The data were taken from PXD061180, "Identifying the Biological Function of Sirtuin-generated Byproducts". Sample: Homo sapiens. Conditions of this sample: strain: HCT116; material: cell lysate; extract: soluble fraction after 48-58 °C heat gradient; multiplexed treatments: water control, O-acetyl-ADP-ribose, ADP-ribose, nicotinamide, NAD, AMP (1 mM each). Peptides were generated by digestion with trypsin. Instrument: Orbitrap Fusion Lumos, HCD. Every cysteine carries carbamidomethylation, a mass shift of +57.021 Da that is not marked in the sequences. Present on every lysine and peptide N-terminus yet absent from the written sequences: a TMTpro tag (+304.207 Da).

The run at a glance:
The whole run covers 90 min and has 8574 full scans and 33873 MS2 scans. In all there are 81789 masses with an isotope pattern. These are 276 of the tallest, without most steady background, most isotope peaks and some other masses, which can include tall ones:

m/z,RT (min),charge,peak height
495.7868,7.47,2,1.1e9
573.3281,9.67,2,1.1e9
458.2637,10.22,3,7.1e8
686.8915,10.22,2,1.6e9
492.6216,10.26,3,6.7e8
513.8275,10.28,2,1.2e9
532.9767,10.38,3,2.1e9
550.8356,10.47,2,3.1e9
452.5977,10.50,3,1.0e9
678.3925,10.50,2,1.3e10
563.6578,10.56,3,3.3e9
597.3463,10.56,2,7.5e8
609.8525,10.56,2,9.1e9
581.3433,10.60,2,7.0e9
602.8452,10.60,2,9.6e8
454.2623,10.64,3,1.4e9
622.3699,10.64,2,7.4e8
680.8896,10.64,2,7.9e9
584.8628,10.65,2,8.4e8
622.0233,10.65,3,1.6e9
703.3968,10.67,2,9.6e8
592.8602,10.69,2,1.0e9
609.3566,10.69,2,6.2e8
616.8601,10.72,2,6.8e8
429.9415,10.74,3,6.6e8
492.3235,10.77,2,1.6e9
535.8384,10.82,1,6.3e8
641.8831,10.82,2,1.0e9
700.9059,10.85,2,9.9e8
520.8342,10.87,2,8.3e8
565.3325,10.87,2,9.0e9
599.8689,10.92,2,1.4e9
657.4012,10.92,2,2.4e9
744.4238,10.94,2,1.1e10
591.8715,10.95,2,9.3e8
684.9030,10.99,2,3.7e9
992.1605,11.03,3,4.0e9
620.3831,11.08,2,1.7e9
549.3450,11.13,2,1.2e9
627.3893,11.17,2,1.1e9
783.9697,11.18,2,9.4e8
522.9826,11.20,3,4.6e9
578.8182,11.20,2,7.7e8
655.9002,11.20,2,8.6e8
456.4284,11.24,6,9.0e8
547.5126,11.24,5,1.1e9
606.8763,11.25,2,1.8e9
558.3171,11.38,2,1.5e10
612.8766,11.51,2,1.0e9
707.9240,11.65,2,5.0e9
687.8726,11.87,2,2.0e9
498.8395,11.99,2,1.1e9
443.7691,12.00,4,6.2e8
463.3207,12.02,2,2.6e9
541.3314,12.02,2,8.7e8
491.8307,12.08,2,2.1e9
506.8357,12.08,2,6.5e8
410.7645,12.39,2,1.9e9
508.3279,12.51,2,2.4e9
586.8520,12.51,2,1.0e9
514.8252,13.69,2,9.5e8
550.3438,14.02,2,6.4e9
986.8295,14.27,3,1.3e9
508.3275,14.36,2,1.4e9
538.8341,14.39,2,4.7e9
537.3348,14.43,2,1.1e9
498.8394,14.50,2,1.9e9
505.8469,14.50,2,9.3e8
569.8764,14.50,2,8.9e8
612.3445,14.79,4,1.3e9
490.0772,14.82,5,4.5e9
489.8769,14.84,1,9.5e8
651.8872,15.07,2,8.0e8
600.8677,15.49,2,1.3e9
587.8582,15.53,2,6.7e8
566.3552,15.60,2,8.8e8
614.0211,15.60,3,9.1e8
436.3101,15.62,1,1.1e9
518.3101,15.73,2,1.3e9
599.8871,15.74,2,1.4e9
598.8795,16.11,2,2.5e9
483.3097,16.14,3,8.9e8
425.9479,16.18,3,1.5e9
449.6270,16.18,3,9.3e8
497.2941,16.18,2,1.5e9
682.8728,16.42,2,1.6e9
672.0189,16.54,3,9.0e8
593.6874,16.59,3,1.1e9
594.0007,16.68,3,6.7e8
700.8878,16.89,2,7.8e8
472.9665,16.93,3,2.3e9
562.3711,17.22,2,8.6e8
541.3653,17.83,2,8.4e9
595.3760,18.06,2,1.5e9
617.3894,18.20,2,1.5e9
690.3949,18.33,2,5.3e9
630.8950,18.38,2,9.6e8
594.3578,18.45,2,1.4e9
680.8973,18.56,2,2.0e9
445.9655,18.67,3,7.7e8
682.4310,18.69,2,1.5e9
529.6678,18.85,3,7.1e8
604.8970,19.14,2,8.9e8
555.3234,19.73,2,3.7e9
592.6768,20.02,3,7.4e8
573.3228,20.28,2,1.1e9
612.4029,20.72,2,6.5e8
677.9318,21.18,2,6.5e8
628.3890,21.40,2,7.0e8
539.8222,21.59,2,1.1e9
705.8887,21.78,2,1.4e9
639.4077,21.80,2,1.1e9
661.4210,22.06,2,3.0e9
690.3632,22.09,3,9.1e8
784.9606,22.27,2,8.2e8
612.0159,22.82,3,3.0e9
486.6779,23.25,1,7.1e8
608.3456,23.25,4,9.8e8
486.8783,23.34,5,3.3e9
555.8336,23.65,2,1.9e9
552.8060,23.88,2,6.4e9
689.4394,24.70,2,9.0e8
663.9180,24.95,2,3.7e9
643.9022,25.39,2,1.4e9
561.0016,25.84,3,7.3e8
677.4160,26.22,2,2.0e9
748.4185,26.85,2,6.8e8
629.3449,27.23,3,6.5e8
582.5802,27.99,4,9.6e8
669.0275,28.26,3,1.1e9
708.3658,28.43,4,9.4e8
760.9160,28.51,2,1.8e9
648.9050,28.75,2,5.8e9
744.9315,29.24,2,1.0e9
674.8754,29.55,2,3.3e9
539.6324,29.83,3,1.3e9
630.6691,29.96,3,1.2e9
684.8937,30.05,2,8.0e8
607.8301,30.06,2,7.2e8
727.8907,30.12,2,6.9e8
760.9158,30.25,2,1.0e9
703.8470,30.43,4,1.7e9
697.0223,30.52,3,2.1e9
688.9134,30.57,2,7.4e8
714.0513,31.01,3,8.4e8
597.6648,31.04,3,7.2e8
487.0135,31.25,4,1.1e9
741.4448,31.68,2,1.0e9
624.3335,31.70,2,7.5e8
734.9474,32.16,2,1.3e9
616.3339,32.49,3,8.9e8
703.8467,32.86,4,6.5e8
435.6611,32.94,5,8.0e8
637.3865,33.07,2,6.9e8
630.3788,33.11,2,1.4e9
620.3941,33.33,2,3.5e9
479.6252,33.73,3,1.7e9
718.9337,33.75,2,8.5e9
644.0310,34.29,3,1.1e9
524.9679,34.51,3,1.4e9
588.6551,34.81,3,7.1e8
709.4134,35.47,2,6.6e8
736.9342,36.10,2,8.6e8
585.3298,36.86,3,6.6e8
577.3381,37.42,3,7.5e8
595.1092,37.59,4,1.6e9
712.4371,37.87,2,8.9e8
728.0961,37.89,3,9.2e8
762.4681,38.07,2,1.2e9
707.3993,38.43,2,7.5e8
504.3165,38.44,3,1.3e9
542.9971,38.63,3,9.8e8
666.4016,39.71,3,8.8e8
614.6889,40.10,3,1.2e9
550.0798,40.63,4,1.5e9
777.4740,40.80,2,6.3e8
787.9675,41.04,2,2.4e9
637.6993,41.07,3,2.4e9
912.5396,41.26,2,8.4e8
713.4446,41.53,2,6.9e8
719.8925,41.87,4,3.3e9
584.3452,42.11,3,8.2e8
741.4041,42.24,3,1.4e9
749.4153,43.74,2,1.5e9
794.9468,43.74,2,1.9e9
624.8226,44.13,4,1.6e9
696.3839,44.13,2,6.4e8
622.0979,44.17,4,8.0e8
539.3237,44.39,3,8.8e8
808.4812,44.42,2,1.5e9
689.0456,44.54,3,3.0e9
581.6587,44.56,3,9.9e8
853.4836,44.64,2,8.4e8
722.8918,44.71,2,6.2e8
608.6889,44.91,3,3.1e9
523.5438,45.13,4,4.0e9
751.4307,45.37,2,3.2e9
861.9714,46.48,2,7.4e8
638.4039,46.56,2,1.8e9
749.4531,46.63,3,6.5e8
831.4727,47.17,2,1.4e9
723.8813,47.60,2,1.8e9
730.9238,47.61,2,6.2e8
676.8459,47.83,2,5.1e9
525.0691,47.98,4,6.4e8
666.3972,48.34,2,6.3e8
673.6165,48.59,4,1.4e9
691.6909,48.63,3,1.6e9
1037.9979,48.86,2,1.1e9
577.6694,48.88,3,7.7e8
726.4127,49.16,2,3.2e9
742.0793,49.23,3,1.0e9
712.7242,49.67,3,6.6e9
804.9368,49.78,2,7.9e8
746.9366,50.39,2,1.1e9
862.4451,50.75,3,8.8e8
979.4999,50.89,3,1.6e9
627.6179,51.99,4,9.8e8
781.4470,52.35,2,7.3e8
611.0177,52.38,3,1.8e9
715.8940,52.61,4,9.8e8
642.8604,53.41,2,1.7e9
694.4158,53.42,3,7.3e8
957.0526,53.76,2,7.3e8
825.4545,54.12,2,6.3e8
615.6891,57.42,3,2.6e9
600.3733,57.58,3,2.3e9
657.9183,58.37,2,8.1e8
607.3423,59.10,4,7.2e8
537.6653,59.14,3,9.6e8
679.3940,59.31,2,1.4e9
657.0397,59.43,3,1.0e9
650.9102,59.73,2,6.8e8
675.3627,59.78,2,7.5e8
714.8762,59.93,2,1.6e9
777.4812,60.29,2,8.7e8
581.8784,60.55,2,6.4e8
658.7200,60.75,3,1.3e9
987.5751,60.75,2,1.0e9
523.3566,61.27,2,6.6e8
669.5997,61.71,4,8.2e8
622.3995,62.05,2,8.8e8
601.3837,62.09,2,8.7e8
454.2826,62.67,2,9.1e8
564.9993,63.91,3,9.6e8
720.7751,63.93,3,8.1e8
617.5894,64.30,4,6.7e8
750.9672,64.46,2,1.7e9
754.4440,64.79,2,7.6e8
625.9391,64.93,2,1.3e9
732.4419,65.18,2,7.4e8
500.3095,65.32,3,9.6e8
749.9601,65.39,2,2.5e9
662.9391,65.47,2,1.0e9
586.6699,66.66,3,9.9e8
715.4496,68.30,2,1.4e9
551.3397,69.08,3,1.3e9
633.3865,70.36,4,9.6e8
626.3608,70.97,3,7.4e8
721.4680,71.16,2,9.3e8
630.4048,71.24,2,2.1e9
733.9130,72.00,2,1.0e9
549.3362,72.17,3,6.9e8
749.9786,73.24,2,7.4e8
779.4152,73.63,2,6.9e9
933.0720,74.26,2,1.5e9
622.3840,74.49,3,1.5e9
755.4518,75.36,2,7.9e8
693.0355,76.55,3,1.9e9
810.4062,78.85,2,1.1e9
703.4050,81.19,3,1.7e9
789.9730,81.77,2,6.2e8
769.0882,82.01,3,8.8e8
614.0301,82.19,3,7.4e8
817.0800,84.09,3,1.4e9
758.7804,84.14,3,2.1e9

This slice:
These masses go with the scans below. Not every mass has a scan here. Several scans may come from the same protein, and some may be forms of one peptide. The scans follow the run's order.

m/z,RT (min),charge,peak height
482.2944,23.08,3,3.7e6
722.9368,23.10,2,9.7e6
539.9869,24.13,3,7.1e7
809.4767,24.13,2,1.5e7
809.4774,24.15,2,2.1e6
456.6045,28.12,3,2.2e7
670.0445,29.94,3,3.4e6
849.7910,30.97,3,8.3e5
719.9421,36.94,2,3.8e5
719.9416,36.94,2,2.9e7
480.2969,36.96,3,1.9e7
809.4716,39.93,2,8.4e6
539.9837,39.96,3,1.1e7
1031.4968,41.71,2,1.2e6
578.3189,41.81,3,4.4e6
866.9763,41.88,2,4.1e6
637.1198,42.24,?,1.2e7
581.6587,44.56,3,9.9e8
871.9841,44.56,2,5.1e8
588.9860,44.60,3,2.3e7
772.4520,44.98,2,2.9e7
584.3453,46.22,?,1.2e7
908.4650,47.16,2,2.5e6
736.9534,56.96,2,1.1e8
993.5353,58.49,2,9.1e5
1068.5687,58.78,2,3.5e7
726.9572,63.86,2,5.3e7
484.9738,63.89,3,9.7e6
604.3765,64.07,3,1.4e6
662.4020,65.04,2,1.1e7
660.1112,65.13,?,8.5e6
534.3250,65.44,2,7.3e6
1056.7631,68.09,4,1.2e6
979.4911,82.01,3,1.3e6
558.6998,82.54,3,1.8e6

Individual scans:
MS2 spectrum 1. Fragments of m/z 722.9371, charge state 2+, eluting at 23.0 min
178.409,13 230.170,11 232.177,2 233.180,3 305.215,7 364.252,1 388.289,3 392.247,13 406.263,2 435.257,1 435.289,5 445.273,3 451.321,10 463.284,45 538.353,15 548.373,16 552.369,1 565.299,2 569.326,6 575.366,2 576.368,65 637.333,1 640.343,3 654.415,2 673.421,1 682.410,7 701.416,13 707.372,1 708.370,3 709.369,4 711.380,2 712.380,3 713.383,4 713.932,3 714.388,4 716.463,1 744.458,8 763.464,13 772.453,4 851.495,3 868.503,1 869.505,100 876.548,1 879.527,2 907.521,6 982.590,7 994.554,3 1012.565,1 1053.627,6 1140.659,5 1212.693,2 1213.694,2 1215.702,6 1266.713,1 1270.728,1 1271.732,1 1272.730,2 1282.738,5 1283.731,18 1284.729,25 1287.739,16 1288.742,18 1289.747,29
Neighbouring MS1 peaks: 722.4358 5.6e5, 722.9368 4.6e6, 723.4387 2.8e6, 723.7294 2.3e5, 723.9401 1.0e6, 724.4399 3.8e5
Peak identities: 451.321 = y1, 552.369 = y2, 772.453 = y4, 869.505 = y5, 435.257 = y5++, 982.590 = y6, 1053.627 = y7, 392.247 = b1, 463.284 = b2, 576.368 = b3, 673.421 = b4, 994.554 = b7, 851.495 = y5-H2O, 445.273 = b2-H2O, 364.252 = a1, 435.289 = a2, 548.373 = a3, 713.932 = precursor-H2O++, 305.215 = whole tag
Possible sequences: {"SAIPYGTK": 0.98}
Protein: Kynurenine 3-monooxygenase (KMO, O15229)

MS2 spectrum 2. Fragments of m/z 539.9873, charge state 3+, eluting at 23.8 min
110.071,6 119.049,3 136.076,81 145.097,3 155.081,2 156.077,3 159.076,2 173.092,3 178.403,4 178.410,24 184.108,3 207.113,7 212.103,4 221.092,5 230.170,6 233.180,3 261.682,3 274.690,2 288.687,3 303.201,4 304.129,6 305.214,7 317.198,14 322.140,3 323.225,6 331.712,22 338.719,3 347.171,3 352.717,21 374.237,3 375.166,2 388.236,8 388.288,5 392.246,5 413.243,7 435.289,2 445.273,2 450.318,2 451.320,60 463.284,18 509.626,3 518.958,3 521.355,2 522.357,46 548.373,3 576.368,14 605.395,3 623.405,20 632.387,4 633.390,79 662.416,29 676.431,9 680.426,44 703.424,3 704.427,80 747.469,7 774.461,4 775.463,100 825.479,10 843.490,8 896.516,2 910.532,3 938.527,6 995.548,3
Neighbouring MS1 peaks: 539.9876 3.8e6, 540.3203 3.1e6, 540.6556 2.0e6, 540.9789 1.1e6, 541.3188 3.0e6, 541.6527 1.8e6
Peak identities: 451.320 = y1, 522.357 = y2, 261.682 = y2++, 623.405 = y3, 680.426 = y4, 843.490 = y5, 392.246 = b1, 463.284 = b2, 576.368 = b3, 633.390 = b4, 704.427 = b5, 775.463 = b6, 938.527 = b7, 995.548 = b8, 605.395 = y3-H2O, 303.201 = y3-H2O++, 662.416 = y4-H2O, 331.712 = y4-H2O++, 825.479 = y5-H2O, 413.243 = y5-H2O++, 896.516 = y6-H2O, 445.273 = b2-H2O, 435.289 = a2, 548.373 = a3, 676.431 = a5, 747.469 = a6, 910.532 = a7, 145.097 = internal-TA-CO, 155.081 = internal-TA-H2O, 159.076 = internal-GT, 173.092 = internal-TA, 221.092 = internal-YG, 304.129 = internal-YGT-H2O, 322.140 = internal-YGT, 136.076 = immonium Y, 305.214 = whole tag
Possible sequences: {"SALGAAYGTAK": 0.99}
Protein: V-type proton ATPase 16 kDa proteolipid subunit c (ATP6V0C, P27449)

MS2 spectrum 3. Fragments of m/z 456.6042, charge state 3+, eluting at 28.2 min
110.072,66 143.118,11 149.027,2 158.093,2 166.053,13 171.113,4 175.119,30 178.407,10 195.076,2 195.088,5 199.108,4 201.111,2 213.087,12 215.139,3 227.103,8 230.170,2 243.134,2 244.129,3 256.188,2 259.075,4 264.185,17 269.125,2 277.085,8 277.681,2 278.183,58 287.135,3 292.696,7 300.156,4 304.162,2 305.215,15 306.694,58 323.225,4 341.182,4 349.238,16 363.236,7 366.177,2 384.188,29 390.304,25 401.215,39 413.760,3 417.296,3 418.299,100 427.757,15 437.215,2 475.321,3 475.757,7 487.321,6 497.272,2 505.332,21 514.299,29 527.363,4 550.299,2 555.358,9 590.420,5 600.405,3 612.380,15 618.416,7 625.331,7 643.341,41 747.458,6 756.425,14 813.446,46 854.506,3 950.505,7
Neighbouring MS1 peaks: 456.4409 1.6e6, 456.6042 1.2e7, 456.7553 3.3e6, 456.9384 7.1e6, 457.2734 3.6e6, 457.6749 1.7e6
Peak identities: 175.119 = y1, 304.162 = y2, 401.215 = y3, 201.111 = y3++, 514.299 = y4, 643.341 = y5, 756.425 = y6, 813.446 = y7, 950.505 = y8, 475.757 = y8++, 418.299 = b1, 555.358 = b2, 278.183 = b2++, 612.380 = b3, 306.694 = b3++, 363.236 = b4++, 854.506 = b5, 427.757 = b5++, 158.093 = y1-NH3, 287.135 = y2-NH3, 384.188 = y3-NH3, 497.272 = y4-NH3, 625.331 = y5-H2O, 390.304 = a1, 527.363 = a2, 143.118 = internal-GI-CO, 171.113 = internal-GI, 195.088 = internal-HG, 199.108 = internal-PE-CO, 215.139 = internal-IE-CO, 227.103 = internal-PE, 243.134 = internal-IE, 300.156 = internal-GIE, 437.215 = internal-HGIE, 110.072 = immonium H, 305.215 = whole tag
Possible sequences: {"LHGIEIPER": 0.99}
Protein: Iron-sulfur cluster co-chaperone protein HscB (HSCB, Q8IWL3)

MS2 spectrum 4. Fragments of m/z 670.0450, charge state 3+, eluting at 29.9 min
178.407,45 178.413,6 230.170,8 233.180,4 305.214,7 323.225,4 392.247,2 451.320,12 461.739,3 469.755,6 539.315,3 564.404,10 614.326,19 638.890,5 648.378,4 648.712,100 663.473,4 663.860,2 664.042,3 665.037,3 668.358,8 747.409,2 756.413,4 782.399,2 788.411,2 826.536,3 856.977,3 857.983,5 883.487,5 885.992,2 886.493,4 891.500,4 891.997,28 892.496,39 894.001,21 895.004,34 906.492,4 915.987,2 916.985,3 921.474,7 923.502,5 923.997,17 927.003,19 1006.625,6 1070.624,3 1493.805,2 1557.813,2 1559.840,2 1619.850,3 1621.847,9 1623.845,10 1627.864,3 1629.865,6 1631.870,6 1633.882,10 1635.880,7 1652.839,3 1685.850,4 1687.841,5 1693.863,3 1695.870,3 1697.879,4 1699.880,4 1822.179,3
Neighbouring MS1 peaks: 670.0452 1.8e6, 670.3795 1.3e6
Peak identities: 451.320 = y1, 564.404 = y2, 663.473 = y3, 826.536 = y4, 1070.624 = y6, 392.247 = b1, 539.315 = b2, 668.358 = b3, 782.399 = b4, 469.755 = b5++, 1557.813 = b10, 1006.625 = y6-CH4SO, 921.474 = b5-NH3, 1493.805 = b10-CH4SO, 648.712 = precursor-CH4SO+++, 664.042 = precursor-H2O+++, 305.214 = whole tag
Possible sequences: {"SFENRPM[Oxidation]YVLK": 0.90}
Protein: Carboxypeptidase A4 (CPA4, Q9UI42)

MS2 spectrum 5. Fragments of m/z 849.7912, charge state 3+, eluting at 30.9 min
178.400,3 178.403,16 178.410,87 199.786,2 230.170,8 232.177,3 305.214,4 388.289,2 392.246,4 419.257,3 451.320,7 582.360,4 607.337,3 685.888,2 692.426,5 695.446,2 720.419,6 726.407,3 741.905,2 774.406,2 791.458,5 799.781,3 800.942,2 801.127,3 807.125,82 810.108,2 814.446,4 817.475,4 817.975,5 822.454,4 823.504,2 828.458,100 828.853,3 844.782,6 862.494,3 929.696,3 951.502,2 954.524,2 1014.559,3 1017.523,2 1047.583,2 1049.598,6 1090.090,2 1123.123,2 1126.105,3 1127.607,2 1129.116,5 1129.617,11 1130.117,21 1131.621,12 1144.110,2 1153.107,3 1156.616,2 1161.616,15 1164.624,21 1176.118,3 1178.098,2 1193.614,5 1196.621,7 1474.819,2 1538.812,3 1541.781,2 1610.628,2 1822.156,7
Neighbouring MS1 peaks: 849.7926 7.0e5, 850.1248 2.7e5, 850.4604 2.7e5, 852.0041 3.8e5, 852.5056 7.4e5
Peak identities: 451.320 = y1, 582.360 = y2, 695.446 = y3, 823.504 = y4, 1049.598 = y6, 726.407 = y9++, 392.246 = b1, 607.337 = b4, 720.419 = b5, 791.458 = b6, 862.494 = b7, 692.426 = a5, 828.458 = precursor-CH4SO+++, 305.214 = whole tag
Possible sequences: {"SGTGIAAM[Oxidation]SVM[Oxidation]RPEQIMK": 0.90}
Protein: V-type proton ATPase 16 kDa proteolipid subunit c (ATP6V0C, P27449)

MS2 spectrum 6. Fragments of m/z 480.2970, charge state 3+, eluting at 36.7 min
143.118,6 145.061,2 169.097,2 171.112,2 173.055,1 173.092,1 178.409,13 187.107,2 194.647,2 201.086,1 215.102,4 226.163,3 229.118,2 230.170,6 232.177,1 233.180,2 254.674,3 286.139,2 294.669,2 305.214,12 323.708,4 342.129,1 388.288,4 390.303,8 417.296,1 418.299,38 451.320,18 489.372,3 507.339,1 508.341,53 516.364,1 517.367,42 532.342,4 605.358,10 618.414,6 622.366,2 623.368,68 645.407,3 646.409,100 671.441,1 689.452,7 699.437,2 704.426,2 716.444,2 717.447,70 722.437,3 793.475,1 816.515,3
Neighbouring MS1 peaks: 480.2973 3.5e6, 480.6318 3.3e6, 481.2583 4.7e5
Peak identities: 451.320 = y1, 226.163 = y1++, 508.341 = y2, 254.674 = y2++, 623.368 = y3, 722.437 = y4, 793.475 = y5, 418.299 = b1, 517.367 = b2, 646.409 = b3, 717.447 = b4, 816.515 = b5, 605.358 = y3-H2O, 704.426 = y4-H2O, 699.437 = b4-H2O, 390.303 = a1, 489.372 = a2, 618.414 = a3, 689.452 = a4, 143.118 = internal-AV-CO, 145.061 = internal-DG-CO, 171.112 = internal-AV, 173.055 = internal-DG, 173.092 = internal-EA-CO, 187.107 = internal-VD-CO, 201.086 = internal-EA, 215.102 = internal-VD, 229.118 = internal-VE, 286.139 = internal-AVD, 305.214 = whole tag
Possible sequences: {"LVEAVDGK": 0.90, "IVEAVDGK": 0.10}
I/L variants: identical fragment masses.
Protein: Procollagen galactosyltransferase 1 (COLGALT1, Q8NBJ5) (or a close relative)

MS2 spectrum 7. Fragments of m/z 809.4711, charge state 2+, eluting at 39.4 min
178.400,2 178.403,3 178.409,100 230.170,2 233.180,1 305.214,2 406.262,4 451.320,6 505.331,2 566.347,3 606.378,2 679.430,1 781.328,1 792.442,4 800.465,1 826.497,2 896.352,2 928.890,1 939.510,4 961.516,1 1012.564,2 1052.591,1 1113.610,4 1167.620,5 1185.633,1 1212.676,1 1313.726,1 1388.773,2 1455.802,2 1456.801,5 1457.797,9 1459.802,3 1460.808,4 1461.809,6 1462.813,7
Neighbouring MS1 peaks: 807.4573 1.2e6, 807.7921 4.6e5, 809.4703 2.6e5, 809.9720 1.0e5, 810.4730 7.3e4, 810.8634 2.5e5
Peak identities: 451.320 = y1, 566.347 = y2, 679.430 = y3, 826.497 = y4, 1012.564 = y6, 1113.610 = y7, 1212.676 = y8, 406.262 = b1, 505.331 = b2, 606.378 = b3, 792.442 = b5, 939.510 = b6, 1052.591 = b7, 1167.620 = b8, 800.465 = precursor-H2O++, 305.214 = whole tag
Possible sequences: {"TVTGEFIDK": 0.99}
Protein: Immunoglobulin superfamily member 3 (IGSF3, O75054)

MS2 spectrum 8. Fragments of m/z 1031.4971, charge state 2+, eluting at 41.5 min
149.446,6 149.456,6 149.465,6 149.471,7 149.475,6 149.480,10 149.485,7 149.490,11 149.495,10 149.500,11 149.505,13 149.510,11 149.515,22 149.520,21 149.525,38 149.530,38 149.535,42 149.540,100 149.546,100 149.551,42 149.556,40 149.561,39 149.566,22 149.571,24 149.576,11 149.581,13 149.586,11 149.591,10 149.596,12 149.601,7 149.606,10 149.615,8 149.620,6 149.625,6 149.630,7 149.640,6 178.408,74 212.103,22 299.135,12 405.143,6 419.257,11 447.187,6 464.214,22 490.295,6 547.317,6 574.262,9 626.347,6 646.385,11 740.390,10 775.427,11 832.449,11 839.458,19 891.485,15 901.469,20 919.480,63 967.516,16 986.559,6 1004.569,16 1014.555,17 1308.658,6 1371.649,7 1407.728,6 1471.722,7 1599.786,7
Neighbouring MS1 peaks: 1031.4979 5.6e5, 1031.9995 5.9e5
Peak identities: 464.214 = y4, 626.347 = b3, 740.390 = b5, 839.458 = b6, 967.516 = b7, 1371.649 = b10, 447.187 = y4-NH3, 574.262 = y5-H2O
Possible sequences: {"SSFGGVQM[Oxidation]EQVQPNSF": 0.80}
Protein: Immunoglobulin superfamily member 3 (IGSF3, O75054), if the peptide is right

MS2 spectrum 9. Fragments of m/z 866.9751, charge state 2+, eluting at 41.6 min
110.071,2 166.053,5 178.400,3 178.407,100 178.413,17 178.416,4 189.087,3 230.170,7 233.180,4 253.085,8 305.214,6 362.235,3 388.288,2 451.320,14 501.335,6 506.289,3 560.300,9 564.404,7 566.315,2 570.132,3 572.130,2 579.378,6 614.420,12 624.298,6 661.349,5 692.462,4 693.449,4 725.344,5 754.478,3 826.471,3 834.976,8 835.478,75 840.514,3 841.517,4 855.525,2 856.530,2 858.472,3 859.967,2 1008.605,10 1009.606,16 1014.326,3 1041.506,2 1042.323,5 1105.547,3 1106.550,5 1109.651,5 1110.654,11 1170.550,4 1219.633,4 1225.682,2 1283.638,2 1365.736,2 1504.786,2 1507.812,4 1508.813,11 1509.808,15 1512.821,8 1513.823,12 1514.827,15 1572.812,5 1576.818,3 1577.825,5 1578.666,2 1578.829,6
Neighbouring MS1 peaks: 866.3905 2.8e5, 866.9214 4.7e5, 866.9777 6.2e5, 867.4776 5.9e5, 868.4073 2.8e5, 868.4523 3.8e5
Peak identities: 451.320 = y1, 564.404 = y2, 693.449 = y3, 840.514 = y4, 1008.605 = y6, 1109.651 = y7, 362.235 = b1, 624.298 = b3, 725.344 = b4, 560.300 = b3-CH4SO, 661.349 = b4-CH4SO, 1105.547 = b8-CH4SO, 834.976 = precursor-CH4SO++, 305.214 = whole tag
Possible sequences: {"GM[Oxidation]DTPAFELK": 0.90}
Protein: Histidine--tRNA ligase, mitochondrial (HARS2, P49590)

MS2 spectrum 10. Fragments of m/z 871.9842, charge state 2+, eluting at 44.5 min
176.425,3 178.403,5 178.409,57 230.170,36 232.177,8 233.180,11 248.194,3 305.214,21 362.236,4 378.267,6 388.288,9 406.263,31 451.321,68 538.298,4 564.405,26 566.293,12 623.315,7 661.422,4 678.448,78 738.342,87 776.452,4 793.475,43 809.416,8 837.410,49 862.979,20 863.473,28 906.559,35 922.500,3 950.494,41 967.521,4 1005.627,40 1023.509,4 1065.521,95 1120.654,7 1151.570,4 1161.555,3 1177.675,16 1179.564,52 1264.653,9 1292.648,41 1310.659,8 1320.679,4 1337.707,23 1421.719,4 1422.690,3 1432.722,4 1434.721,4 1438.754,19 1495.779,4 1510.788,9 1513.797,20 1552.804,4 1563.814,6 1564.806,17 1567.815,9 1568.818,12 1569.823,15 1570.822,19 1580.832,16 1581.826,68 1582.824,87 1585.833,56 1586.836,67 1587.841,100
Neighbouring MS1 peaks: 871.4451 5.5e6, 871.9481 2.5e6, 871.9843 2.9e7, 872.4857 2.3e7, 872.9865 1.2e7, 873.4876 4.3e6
Peak identities: 451.321 = y1, 564.405 = y2, 678.448 = y3, 793.475 = y4, 906.559 = y5, 1005.627 = y6, 1120.654 = y7, 1177.675 = y8, 1337.707 = y9, 406.263 = b1, 566.293 = b2, 623.315 = b3, 738.342 = b4, 837.410 = b5, 950.494 = b6, 1065.521 = b7, 1179.564 = b8, 1292.648 = b9, 661.422 = y3-NH3, 776.452 = y4-NH3, 1320.679 = y9-NH3, 1161.555 = b8-H2O, 378.267 = a1, 538.298 = a2, 809.416 = a5, 922.500 = a6, 1151.570 = a8, 1264.653 = a9, 862.979 = precursor-H2O++, 863.473 = precursor-NH3++, 305.214 = whole tag
Possible sequences: {"TCGDVLDNLK": 0.99}
Protein: Spermine synthase (SMS, P52788)

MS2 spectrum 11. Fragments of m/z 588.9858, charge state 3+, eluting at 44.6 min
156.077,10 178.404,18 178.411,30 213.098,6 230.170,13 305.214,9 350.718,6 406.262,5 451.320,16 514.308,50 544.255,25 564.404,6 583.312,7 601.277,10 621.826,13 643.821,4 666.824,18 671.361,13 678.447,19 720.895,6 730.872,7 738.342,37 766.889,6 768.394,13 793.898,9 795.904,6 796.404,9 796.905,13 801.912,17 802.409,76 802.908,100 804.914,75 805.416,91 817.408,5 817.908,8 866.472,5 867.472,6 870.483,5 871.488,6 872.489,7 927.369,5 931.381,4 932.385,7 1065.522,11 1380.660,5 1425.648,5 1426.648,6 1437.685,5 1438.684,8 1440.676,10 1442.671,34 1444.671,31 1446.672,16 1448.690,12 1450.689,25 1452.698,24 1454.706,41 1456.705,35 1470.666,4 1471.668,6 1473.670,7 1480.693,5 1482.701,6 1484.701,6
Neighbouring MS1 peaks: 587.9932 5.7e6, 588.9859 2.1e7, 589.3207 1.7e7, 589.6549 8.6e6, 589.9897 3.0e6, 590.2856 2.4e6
Peak identities: 451.320 = y1, 564.404 = y2, 678.447 = y3, 514.308 = y6++, 406.262 = b1, 738.342 = b4, 583.312 = precursor-NH3+++, 305.214 = whole tag
Possible sequences: {"TCGDVLDNLK with a sodium ion in place of a proton (+21.982 Da) (unlocalised)": 0.40}
Protein: Spermine synthase (SMS, P52788), if the peptide is right

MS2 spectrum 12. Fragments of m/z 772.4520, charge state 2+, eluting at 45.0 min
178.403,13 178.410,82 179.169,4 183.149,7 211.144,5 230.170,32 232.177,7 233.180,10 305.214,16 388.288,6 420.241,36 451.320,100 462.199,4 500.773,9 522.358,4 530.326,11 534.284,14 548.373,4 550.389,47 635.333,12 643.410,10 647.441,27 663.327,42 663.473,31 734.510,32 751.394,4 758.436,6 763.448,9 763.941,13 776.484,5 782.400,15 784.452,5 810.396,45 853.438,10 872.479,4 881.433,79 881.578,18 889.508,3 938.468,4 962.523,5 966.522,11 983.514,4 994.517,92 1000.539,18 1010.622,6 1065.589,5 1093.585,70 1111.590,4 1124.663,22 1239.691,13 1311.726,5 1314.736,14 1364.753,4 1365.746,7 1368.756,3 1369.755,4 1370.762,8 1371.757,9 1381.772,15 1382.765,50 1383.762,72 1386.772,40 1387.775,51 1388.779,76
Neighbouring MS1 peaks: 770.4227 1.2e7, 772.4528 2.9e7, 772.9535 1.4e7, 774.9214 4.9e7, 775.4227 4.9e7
Peak identities: 451.320 = y1, 550.389 = y2, 663.473 = y3, 734.510 = y4, 881.578 = y5, 1010.622 = y6, 1124.663 = y7, 420.241 = b1, 534.284 = b2, 663.327 = b3, 810.396 = b4, 881.433 = b5, 994.517 = b6, 1093.585 = b7, 635.333 = a3, 782.400 = a4, 853.438 = a5, 966.522 = a6, 1065.589 = a7, 763.448 = precursor-H2O++, 763.941 = precursor-NH3++, 462.199 = internal-NEFA, 305.214 = whole tag
Possible sequences: {"DNEFALVK": 0.99}
Protein: RB1-inducible coiled-coil protein 1 (RB1CC1, Q8TDY2)

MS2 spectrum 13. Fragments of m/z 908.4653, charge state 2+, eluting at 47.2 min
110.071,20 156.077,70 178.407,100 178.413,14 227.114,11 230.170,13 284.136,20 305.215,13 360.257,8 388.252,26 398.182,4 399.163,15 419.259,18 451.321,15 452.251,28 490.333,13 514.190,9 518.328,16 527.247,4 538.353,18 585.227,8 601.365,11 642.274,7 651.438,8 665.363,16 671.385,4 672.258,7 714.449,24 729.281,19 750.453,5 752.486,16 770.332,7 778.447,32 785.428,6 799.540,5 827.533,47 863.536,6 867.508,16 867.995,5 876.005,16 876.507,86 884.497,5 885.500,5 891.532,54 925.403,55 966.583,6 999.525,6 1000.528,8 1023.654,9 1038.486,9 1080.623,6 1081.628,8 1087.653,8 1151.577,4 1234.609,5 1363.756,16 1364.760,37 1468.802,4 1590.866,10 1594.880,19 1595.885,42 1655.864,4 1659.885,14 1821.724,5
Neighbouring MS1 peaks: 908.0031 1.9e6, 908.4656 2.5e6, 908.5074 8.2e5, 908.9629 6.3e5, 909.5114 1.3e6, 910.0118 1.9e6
Peak identities: 156.077 = y1, 227.114 = y2, 284.136 = y3, 399.163 = y4, 514.190 = y5, 585.227 = y6, 672.258 = y7, 729.281 = y8, 925.403 = y10, 1038.486 = y11, 1151.577 = y12, 419.259 = b1, 518.328 = b2, 665.363 = b3, 778.447 = b4, 891.532 = b5, 1087.653 = b7, 1234.609 = y13-CH4SO, 601.365 = b3-CH4SO, 714.449 = b4-CH4SO, 827.533 = b5-CH4SO, 1023.654 = b7-CH4SO, 1468.802 = b12-CH4SO, 490.333 = a2, 750.453 = a4, 863.536 = a5, 527.247 = internal-PVGSAD, 110.071 = immonium H, 305.215 = whole tag
Possible sequences: {"NVM[Oxidation]LLPVGSADDGAH": 0.99}
Protein: Cytosolic non-specific dipeptidase (CNDP2, Q96KP4)

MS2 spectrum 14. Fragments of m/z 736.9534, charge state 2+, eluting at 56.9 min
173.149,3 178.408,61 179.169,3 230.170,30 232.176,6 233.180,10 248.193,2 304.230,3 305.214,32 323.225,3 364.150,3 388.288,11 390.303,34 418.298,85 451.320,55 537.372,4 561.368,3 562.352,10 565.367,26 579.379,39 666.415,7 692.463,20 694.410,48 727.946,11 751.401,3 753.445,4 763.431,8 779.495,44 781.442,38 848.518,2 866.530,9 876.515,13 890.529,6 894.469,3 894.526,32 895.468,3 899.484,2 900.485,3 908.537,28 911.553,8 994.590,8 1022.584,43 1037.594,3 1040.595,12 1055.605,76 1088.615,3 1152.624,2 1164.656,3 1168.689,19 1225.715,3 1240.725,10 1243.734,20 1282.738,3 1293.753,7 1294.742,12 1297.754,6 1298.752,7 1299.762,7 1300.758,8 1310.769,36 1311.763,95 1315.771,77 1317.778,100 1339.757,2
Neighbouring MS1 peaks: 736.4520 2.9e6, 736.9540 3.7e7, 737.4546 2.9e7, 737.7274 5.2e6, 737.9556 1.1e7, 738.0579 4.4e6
Peak identities: 451.320 = y1, 579.379 = y2, 692.463 = y3, 779.495 = y4, 908.537 = y5, 1055.605 = y6, 418.298 = b1, 565.367 = b2, 694.410 = b3, 781.442 = b4, 894.526 = b5, 1022.584 = b6, 561.368 = y2-H2O, 562.352 = y2-NH3, 890.529 = y5-H2O, 1037.594 = y6-H2O, 763.431 = b4-H2O, 876.515 = b5-H2O, 390.303 = a1, 537.372 = a2, 666.415 = a3, 753.445 = a4, 866.530 = a5, 994.590 = a6, 727.946 = precursor-H2O++, 364.150 = internal-FES, 305.214 = whole tag
Possible sequences: {"IFESIQK": 0.60, "IFESLQK": 0.35, "LFESIQK": 0.05}
I/L variants: identical fragment masses.
Protein: Cullin-associated NEDD8-dissociated protein 1 (CAND1, Q86VP6) (or a close relative)

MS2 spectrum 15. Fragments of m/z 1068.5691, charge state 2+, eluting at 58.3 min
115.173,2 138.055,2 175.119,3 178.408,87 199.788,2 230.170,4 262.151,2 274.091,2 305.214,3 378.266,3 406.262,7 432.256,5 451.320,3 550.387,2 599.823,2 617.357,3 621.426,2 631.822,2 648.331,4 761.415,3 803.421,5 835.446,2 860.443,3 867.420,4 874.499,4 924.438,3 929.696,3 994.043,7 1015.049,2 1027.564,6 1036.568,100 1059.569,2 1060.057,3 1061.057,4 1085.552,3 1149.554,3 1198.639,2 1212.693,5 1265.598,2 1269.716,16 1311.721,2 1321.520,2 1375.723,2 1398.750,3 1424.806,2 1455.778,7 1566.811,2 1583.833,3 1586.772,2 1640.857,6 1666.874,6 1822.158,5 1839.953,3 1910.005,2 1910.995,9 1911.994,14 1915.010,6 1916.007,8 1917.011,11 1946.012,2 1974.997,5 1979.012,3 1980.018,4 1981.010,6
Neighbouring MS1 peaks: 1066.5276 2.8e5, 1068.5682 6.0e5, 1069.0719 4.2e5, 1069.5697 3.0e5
Peak identities: 175.119 = y1, 262.151 = y2, 432.256 = y4, 648.331 = y6, 761.415 = y7, 874.499 = y8, 1212.693 = y11, 1269.716 = y12, 1398.750 = y13, 1455.778 = y14, 1583.833 = y15, 406.262 = b1, 867.420 = b5, 924.438 = b6, 1149.554 = b8, 1375.723 = b10, 1566.811 = y15-NH3, 1666.874 = y16-CH4SO, 617.357 = b3-CH4SO, 803.421 = b5-CH4SO, 860.443 = b6-CH4SO, 1085.552 = b8-CH4SO, 1198.639 = b9-CH4SO, 1311.721 = b10-CH4SO, 1424.806 = b11-CH4SO, 378.266 = a1, 1036.568 = precursor-CH4SO++, 1059.569 = precursor-H2O++, 1060.057 = precursor-NH3++, 305.214 = whole tag
Possible sequences: {"TM[Oxidation]QGEGPQLLLSEAVSR": 0.99}
Protein: Large proline-rich protein BAG6 (BAG6, P46379)

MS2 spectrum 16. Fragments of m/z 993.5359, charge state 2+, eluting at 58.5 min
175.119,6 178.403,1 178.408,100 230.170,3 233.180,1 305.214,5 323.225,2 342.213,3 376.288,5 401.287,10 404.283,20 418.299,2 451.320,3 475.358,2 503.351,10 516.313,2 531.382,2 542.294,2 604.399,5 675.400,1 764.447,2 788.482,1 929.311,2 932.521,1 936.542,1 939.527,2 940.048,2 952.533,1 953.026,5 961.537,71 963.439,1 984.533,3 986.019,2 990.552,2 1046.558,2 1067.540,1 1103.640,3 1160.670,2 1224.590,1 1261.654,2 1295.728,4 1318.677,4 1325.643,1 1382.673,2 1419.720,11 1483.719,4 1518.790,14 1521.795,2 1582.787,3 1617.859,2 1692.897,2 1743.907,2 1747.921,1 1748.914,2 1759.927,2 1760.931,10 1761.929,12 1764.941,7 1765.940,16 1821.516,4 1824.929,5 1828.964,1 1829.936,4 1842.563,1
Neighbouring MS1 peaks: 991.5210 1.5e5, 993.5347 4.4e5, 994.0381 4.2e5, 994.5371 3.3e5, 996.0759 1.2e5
Peak identities: 175.119 = y1, 401.287 = y3, 516.313 = y4, 1325.643 = y11, 1382.673 = y12, 1483.719 = y13, 1582.787 = y14, 404.283 = b1, 503.351 = b2, 604.399 = b3, 990.552 = b7, 1103.640 = b8, 932.521 = y8-CH4SO, 1046.558 = y9-CH4SO, 1261.654 = y11-CH4SO, 1318.677 = y12-CH4SO, 1419.720 = y13-CH4SO, 1518.790 = y14-CH4SO, 1521.795 = b12-CH4SO, 376.288 = a1, 475.358 = a2, 961.537 = precursor-CH4SO++, 984.533 = precursor-H2O++, 305.214 = whole tag
Possible sequences: {"VVTGTNNLGYM[Oxidation]DLLR": 0.99}
Protein: Cullin-associated NEDD8-dissociated protein 1 (CAND1, Q86VP6)

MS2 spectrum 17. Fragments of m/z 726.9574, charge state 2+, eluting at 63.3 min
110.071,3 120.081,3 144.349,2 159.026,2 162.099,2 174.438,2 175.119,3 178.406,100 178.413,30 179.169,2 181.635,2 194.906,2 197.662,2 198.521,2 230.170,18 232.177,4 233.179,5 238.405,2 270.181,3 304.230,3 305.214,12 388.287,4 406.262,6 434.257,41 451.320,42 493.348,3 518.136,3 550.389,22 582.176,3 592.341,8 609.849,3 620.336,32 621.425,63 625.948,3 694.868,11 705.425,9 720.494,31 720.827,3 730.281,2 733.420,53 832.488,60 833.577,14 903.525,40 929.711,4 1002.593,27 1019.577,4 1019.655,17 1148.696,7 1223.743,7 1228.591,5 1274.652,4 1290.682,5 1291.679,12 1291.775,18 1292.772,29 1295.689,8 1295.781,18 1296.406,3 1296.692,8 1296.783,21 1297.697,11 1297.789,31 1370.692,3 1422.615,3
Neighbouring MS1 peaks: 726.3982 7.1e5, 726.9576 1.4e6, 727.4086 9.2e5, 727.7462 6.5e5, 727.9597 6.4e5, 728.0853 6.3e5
Peak identities: 451.320 = y1, 550.389 = y2, 621.425 = y3, 720.494 = y4, 833.577 = y5, 1019.655 = y6, 434.257 = b1, 620.336 = b2, 733.420 = b3, 832.488 = b4, 903.525 = b5, 1002.593 = b6, 406.262 = a1, 592.341 = a2, 705.425 = a3, 270.181 = internal-VAV, 305.214 = whole tag
Possible sequences: {"EWLVAVK": 0.99}
Protein: Procollagen galactosyltransferase 1 (COLGALT1, Q8NBJ5)

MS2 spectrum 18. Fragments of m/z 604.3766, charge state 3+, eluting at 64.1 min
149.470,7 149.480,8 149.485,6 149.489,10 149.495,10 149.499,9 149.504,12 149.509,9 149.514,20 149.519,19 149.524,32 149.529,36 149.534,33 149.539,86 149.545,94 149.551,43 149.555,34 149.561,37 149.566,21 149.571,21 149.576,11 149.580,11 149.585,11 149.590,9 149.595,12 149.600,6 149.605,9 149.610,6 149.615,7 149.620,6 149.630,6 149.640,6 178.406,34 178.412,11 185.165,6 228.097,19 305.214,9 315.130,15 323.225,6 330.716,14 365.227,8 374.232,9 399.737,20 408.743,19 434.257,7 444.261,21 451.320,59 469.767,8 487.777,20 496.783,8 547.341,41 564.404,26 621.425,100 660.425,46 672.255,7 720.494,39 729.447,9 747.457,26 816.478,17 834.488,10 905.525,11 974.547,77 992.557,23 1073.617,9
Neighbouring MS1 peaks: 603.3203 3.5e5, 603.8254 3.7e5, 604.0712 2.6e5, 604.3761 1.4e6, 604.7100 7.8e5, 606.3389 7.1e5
Peak identities: 451.320 = y1, 564.404 = y2, 621.425 = y3, 720.494 = y4, 434.257 = b1, 547.341 = b2, 660.425 = b3, 747.457 = b4, 834.488 = b5, 905.525 = b6, 992.557 = b7, 729.447 = b4-H2O, 816.478 = b5-H2O, 974.547 = b7-H2O, 1073.617 = b8-H2O, 305.214 = whole tag
Possible sequences: {"EIISSASVVGLK": 0.99}
Protein: Cullin-associated NEDD8-dissociated protein 1 (CAND1, Q86VP6)

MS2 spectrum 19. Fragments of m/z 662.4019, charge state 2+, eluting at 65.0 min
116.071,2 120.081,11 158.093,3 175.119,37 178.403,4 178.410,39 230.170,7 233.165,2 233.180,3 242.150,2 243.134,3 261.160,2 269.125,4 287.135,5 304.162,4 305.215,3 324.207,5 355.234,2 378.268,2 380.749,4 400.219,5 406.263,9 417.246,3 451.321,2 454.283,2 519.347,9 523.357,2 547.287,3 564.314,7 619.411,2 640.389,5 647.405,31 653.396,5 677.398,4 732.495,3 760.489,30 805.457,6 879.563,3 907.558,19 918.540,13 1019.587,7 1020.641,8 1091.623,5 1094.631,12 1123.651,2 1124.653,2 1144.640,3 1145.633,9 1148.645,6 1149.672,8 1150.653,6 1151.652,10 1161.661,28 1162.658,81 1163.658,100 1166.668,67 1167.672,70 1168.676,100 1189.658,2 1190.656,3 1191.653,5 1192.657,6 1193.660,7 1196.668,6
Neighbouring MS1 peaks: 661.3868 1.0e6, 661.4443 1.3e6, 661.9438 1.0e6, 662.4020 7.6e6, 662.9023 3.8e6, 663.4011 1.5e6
Peak identities: 175.119 = y1, 304.162 = y2, 417.246 = y3, 564.314 = y4, 677.398 = y5, 805.457 = y6, 918.540 = y7, 406.263 = b1, 519.347 = b2, 647.405 = b3, 760.489 = b4, 907.558 = b5, 1020.641 = b6, 158.093 = y1-NH3, 287.135 = y2-NH3, 400.219 = y3-NH3, 547.287 = y4-NH3, 378.268 = a1, 619.411 = a3, 732.495 = a4, 879.563 = a5, 653.396 = precursor-H2O++, 355.234 = internal-LQI, 120.081 = immonium F, 305.215 = whole tag
Possible sequences: {"TLQIFLER": 0.99}
Protein: Cullin-associated NEDD8-dissociated protein 1 (CAND1, Q86VP6)

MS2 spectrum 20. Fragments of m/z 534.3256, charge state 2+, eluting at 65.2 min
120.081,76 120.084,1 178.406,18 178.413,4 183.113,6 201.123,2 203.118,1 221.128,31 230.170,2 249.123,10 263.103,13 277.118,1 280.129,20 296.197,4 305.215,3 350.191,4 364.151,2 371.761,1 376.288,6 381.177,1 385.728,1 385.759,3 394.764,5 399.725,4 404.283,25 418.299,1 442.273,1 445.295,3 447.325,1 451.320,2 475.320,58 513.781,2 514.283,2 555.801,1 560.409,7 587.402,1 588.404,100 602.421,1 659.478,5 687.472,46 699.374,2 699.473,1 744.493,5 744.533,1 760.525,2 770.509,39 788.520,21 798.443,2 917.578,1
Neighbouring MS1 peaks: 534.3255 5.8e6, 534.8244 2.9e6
Peak identities: 280.129 = y2, 381.177 = y3, 404.283 = b1, 475.320 = b2, 588.404 = b3, 687.472 = b4, 788.520 = b5, 263.103 = y2-NH3, 364.151 = y3-NH3, 770.509 = b5-H2O, 917.578 = b6-H2O, 376.288 = a1, 447.325 = a2, 560.409 = a3, 659.478 = a4, 760.525 = a5, 183.113 = internal-VT-H2O, 201.123 = internal-VT, 221.128 = internal-TF-CO, 249.123 = internal-TF, 120.081 = immonium F, 305.215 = whole tag
Possible sequences: {"VALVTFN": 0.95}
Protein: Cullin-associated NEDD8-dissociated protein 1 (CAND1, Q86VP6)

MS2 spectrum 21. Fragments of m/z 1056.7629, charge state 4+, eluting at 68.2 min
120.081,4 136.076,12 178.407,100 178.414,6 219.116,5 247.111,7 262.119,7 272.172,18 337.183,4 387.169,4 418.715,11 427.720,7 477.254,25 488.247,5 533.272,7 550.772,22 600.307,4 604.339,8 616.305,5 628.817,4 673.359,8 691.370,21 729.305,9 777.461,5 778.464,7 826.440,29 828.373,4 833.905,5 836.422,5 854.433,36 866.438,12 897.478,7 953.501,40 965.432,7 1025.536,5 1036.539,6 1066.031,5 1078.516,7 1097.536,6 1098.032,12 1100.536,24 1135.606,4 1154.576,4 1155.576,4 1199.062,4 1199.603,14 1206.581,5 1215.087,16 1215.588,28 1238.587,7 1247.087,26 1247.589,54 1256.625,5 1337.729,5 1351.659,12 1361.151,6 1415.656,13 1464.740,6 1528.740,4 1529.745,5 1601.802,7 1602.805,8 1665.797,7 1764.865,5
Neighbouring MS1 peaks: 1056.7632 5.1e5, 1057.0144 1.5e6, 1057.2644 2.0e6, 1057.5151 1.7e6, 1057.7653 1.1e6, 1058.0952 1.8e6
Peak identities: 272.172 = y2, 488.247 = y4, 616.305 = y5, 826.440 = y7, 897.478 = y8, 1025.536 = y9, 1154.576 = y10, 1415.656 = y12, 1528.740 = y13, 1665.797 = y14, 1764.865 = y15, 1097.536 = y20++, 1247.087 = y23++, 604.339 = b3, 691.370 = b4, 854.433 = b5, 953.501 = b6, 1100.536 = b7, 1199.603 = b8, 1256.625 = b9, 1351.659 = y12-CH4SO, 1464.740 = y13-CH4SO, 1601.802 = y14-CH4SO, 1215.087 = y23-CH4SO++, 673.359 = b4-H2O, 836.422 = b5-H2O, 1036.539 = b7-CH4SO, 1135.606 = b8-CH4SO, 219.116 = internal-VM[Oxidation]-CO, 247.111 = internal-VM[Oxidation], 262.119 = internal-FN, 120.081 = immonium F, 136.076 = immonium Y, 1098.032 = y20++ M+1, 1155.576 = y10 M+1, 1215.588 = y23-CH4SO++ M+1, 1247.589 = y23++ M+1, 1529.745 = y13 M+1, 1602.805 = y14-CH4SO M+1
Possible sequences: {"NANSYVM[Oxidation]VGTFNLPSDGSAVDVHINM[Oxidation]EQAPIQSEPR": 0.99}
Protein: Large proline-rich protein BAG6 (BAG6, P46379)

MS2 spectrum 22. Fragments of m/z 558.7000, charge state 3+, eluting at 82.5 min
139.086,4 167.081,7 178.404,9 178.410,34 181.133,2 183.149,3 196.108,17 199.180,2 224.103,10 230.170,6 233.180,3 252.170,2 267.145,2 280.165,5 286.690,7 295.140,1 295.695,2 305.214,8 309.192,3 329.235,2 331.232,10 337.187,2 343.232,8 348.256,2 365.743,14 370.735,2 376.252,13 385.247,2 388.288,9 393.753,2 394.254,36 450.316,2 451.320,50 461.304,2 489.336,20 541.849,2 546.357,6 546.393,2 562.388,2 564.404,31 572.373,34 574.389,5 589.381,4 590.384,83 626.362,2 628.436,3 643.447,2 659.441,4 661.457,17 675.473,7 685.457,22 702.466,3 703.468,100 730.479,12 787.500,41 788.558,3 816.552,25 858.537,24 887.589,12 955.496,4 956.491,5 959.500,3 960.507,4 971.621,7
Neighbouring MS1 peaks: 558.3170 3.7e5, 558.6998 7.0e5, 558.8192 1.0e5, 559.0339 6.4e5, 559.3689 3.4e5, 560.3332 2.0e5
Peak identities: 451.320 = y1, 564.404 = y2, 661.457 = y3, 331.232 = y3++, 730.479 = y4, 365.743 = y4++, 787.500 = y5, 394.254 = y5++, 858.537 = y6, 971.621 = y7, 376.252 = b1, 489.336 = b2, 590.384 = b3, 703.468 = b4, 816.552 = b5, 887.589 = b6, 546.393 = y2-H2O, 643.447 = y3-H2O, 385.247 = y5-H2O++, 572.373 = b3-H2O, 685.457 = b4-H2O, 348.256 = a1, 562.388 = a3, 675.473 = a4, 788.558 = a5, 139.086 = internal-S[Dehydrated]P-CO, 167.081 = internal-S[Dehydrated]P, 224.103 = internal-GS[Dehydrated]P, 280.165 = internal-S[Dehydrated]PL, 295.140 = internal-AGS[Dehydrated]P, 337.187 = internal-GS[Dehydrated]PL, 305.214 = whole tag
Possible sequences: {"ALTLIAGS[Dehydrated]PLK": 0.90}
Protein: Cullin-associated NEDD8-dissociated protein 1 (CAND1, Q86VP6)

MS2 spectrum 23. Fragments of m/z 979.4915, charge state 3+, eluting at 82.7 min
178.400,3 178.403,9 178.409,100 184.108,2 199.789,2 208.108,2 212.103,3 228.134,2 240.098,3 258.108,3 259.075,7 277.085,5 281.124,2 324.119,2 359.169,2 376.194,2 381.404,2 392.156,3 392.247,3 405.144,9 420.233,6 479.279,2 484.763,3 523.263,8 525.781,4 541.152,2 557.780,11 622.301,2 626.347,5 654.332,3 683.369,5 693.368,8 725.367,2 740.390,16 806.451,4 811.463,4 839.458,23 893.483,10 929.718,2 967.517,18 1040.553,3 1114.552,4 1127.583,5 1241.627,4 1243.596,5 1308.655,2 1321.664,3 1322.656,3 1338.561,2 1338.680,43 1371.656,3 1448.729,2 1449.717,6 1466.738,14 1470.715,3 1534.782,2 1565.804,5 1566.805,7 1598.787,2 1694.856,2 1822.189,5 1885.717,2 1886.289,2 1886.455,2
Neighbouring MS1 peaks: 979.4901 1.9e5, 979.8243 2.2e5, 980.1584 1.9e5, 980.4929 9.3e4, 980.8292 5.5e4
Peak identities: 376.194 = y3, 523.263 = y4, 693.368 = y6, 806.451 = y7, 893.483 = y8, 1040.553 = y9, 1127.583 = y10, 1241.627 = y11, 1338.680 = y12, 1466.738 = y13, 1565.804 = y14, 392.247 = b1, 479.279 = b2, 626.347 = b3, 683.369 = b4, 740.390 = b5, 839.458 = b6, 967.517 = b7, 1114.552 = b8, 1243.596 = b9, 1371.656 = b10, 1470.715 = b11, 1598.787 = b12, 359.169 = y3-NH3, 1321.664 = y12-NH3, 1448.729 = y13-H2O, 1449.717 = y13-NH3, 725.367 = y13-NH3++, 1534.782 = b12-CH4SO, 811.463 = a6, 184.108 = internal-PN-CO, 212.103 = internal-PN, 228.134 = internal-VQ, 240.098 = internal-EQ-H2O, 258.108 = internal-EQ, 259.075 = internal-M[Oxidation]E-H2O, 277.085 = internal-M[Oxidation]E, 405.144 = internal-QM[Oxidation]E, 1566.805 = y14 M+1
Possible sequences: {"SSFGGVQM[Oxidation]EQVQPNSFSLGIFNSR": 0.99}
Protein: Immunoglobulin superfamily member 3 (IGSF3, O75054)

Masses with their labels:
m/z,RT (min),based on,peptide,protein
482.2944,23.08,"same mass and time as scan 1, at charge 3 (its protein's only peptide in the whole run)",SAIPYGTK,KMO (rests on one peptide)
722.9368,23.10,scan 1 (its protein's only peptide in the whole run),SAIPYGTK,KMO (rests on one peptide)
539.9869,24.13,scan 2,SALGAAYGTAK,ATP6V0C
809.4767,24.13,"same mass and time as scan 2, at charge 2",SALGAAYGTAK,ATP6V0C
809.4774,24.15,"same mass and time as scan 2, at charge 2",SALGAAYGTAK,ATP6V0C
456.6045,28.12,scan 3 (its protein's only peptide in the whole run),LHGIEIPER,HSCB (rests on one peptide)
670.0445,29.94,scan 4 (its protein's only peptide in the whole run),SFENRPM[Oxidation]YVLK,CPA4 (rests on one peptide)
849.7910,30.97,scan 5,SGTGIAAM[Oxidation]SVM[Oxidation]RPEQIMK,ATP6V0C
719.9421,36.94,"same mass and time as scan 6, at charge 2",LVEAVDGK,COLGALT1 (or a close relative)
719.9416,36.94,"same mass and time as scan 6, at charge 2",LVEAVDGK,COLGALT1 (or a close relative)
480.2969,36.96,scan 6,LVEAVDGK,COLGALT1 (or a close relative)
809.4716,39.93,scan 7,TVTGEFIDK,IGSF3
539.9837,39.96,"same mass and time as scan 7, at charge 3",TVTGEFIDK,IGSF3
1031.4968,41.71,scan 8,SSFGGVQM[Oxidation]EQVQPNSF (uncertain),"IGSF3, if the peptide is right"
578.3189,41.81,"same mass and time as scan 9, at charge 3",GM[Oxidation]DTPAFELK,HARS2
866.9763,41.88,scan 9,GM[Oxidation]DTPAFELK,HARS2
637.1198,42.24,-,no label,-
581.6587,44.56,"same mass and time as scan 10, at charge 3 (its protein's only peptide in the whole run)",TCGDVLDNLK,SMS (rests on one peptide)
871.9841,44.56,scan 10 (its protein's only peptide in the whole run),TCGDVLDNLK,SMS (rests on one peptide)
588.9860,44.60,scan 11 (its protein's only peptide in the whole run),"TCGDVLDNLK, carrying a sodium ion in place of a proton (+21.982 Da) at an undetermined site (only a guess)","SMS, if the peptide is right (rests on one peptide)"
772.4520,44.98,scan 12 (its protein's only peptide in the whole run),DNEFALVK,RB1CC1 (rests on one peptide)
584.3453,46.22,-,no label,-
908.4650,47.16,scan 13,NVM[Oxidation]LLPVGSADDGAH,CNDP2
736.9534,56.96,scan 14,IFESIQK (I or L uncertain),CAND1 (or a close relative)
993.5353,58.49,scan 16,VVTGTNNLGYM[Oxidation]DLLR,CAND1
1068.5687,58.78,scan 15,TM[Oxidation]QGEGPQLLLSEAVSR,BAG6
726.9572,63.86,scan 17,EWLVAVK,COLGALT1
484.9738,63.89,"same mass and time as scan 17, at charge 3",EWLVAVK,COLGALT1
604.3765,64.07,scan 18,EIISSASVVGLK,CAND1
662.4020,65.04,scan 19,TLQIFLER,CAND1
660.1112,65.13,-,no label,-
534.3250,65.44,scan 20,VALVTFN,CAND1
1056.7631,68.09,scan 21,NANSYVM[Oxidation]VGTFNLPSDGSAVDVHINM[Oxidation]EQAPIQSEPR,BAG6
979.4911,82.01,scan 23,SSFGGVQM[Oxidation]EQVQPNSFSLGIFNSR,IGSF3
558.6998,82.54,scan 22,ALTLIAGS[Dehydrated]PLK,CAND1

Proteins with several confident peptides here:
- Scans 2 and 5: 2 peptides of V-type proton ATPase 16 kDa proteolipid subunit c (ATP6V0C, P27449). These scans cover residues 26-54 of its 155 residues.
- Scans 6 and 17: 2 peptides of Procollagen galactosyltransferase 1 (COLGALT1, Q8NBJ5). These scans cover residues 103-109 and 371-378 of its 622 residues. 1 of the peptides could also come from a close relative.
- Scans 7 and 23: 2 peptides of Immunoglobulin superfamily member 3 (IGSF3, O75054). These scans cover residues 384-392 and 479-502 of its 1194 residues. Scan 8 may belong here too.
- Scans 14, 16, 18, 19, 20 and 22: 6 peptides of Cullin-associated NEDD8-dissociated protein 1 (CAND1, Q86VP6). These scans cover residues 611-618, 631-641, 763-777, 915-926, 1025-1031 and 1211-1217 of its 1230 residues. 1 of the peptides could also come from a close relative.
- Scans 15 and 21: 2 peptides of Large proline-rich protein BAG6 (BAG6, P46379). These scans cover residues 128-163 and 1053-1069 of its 1132 residues.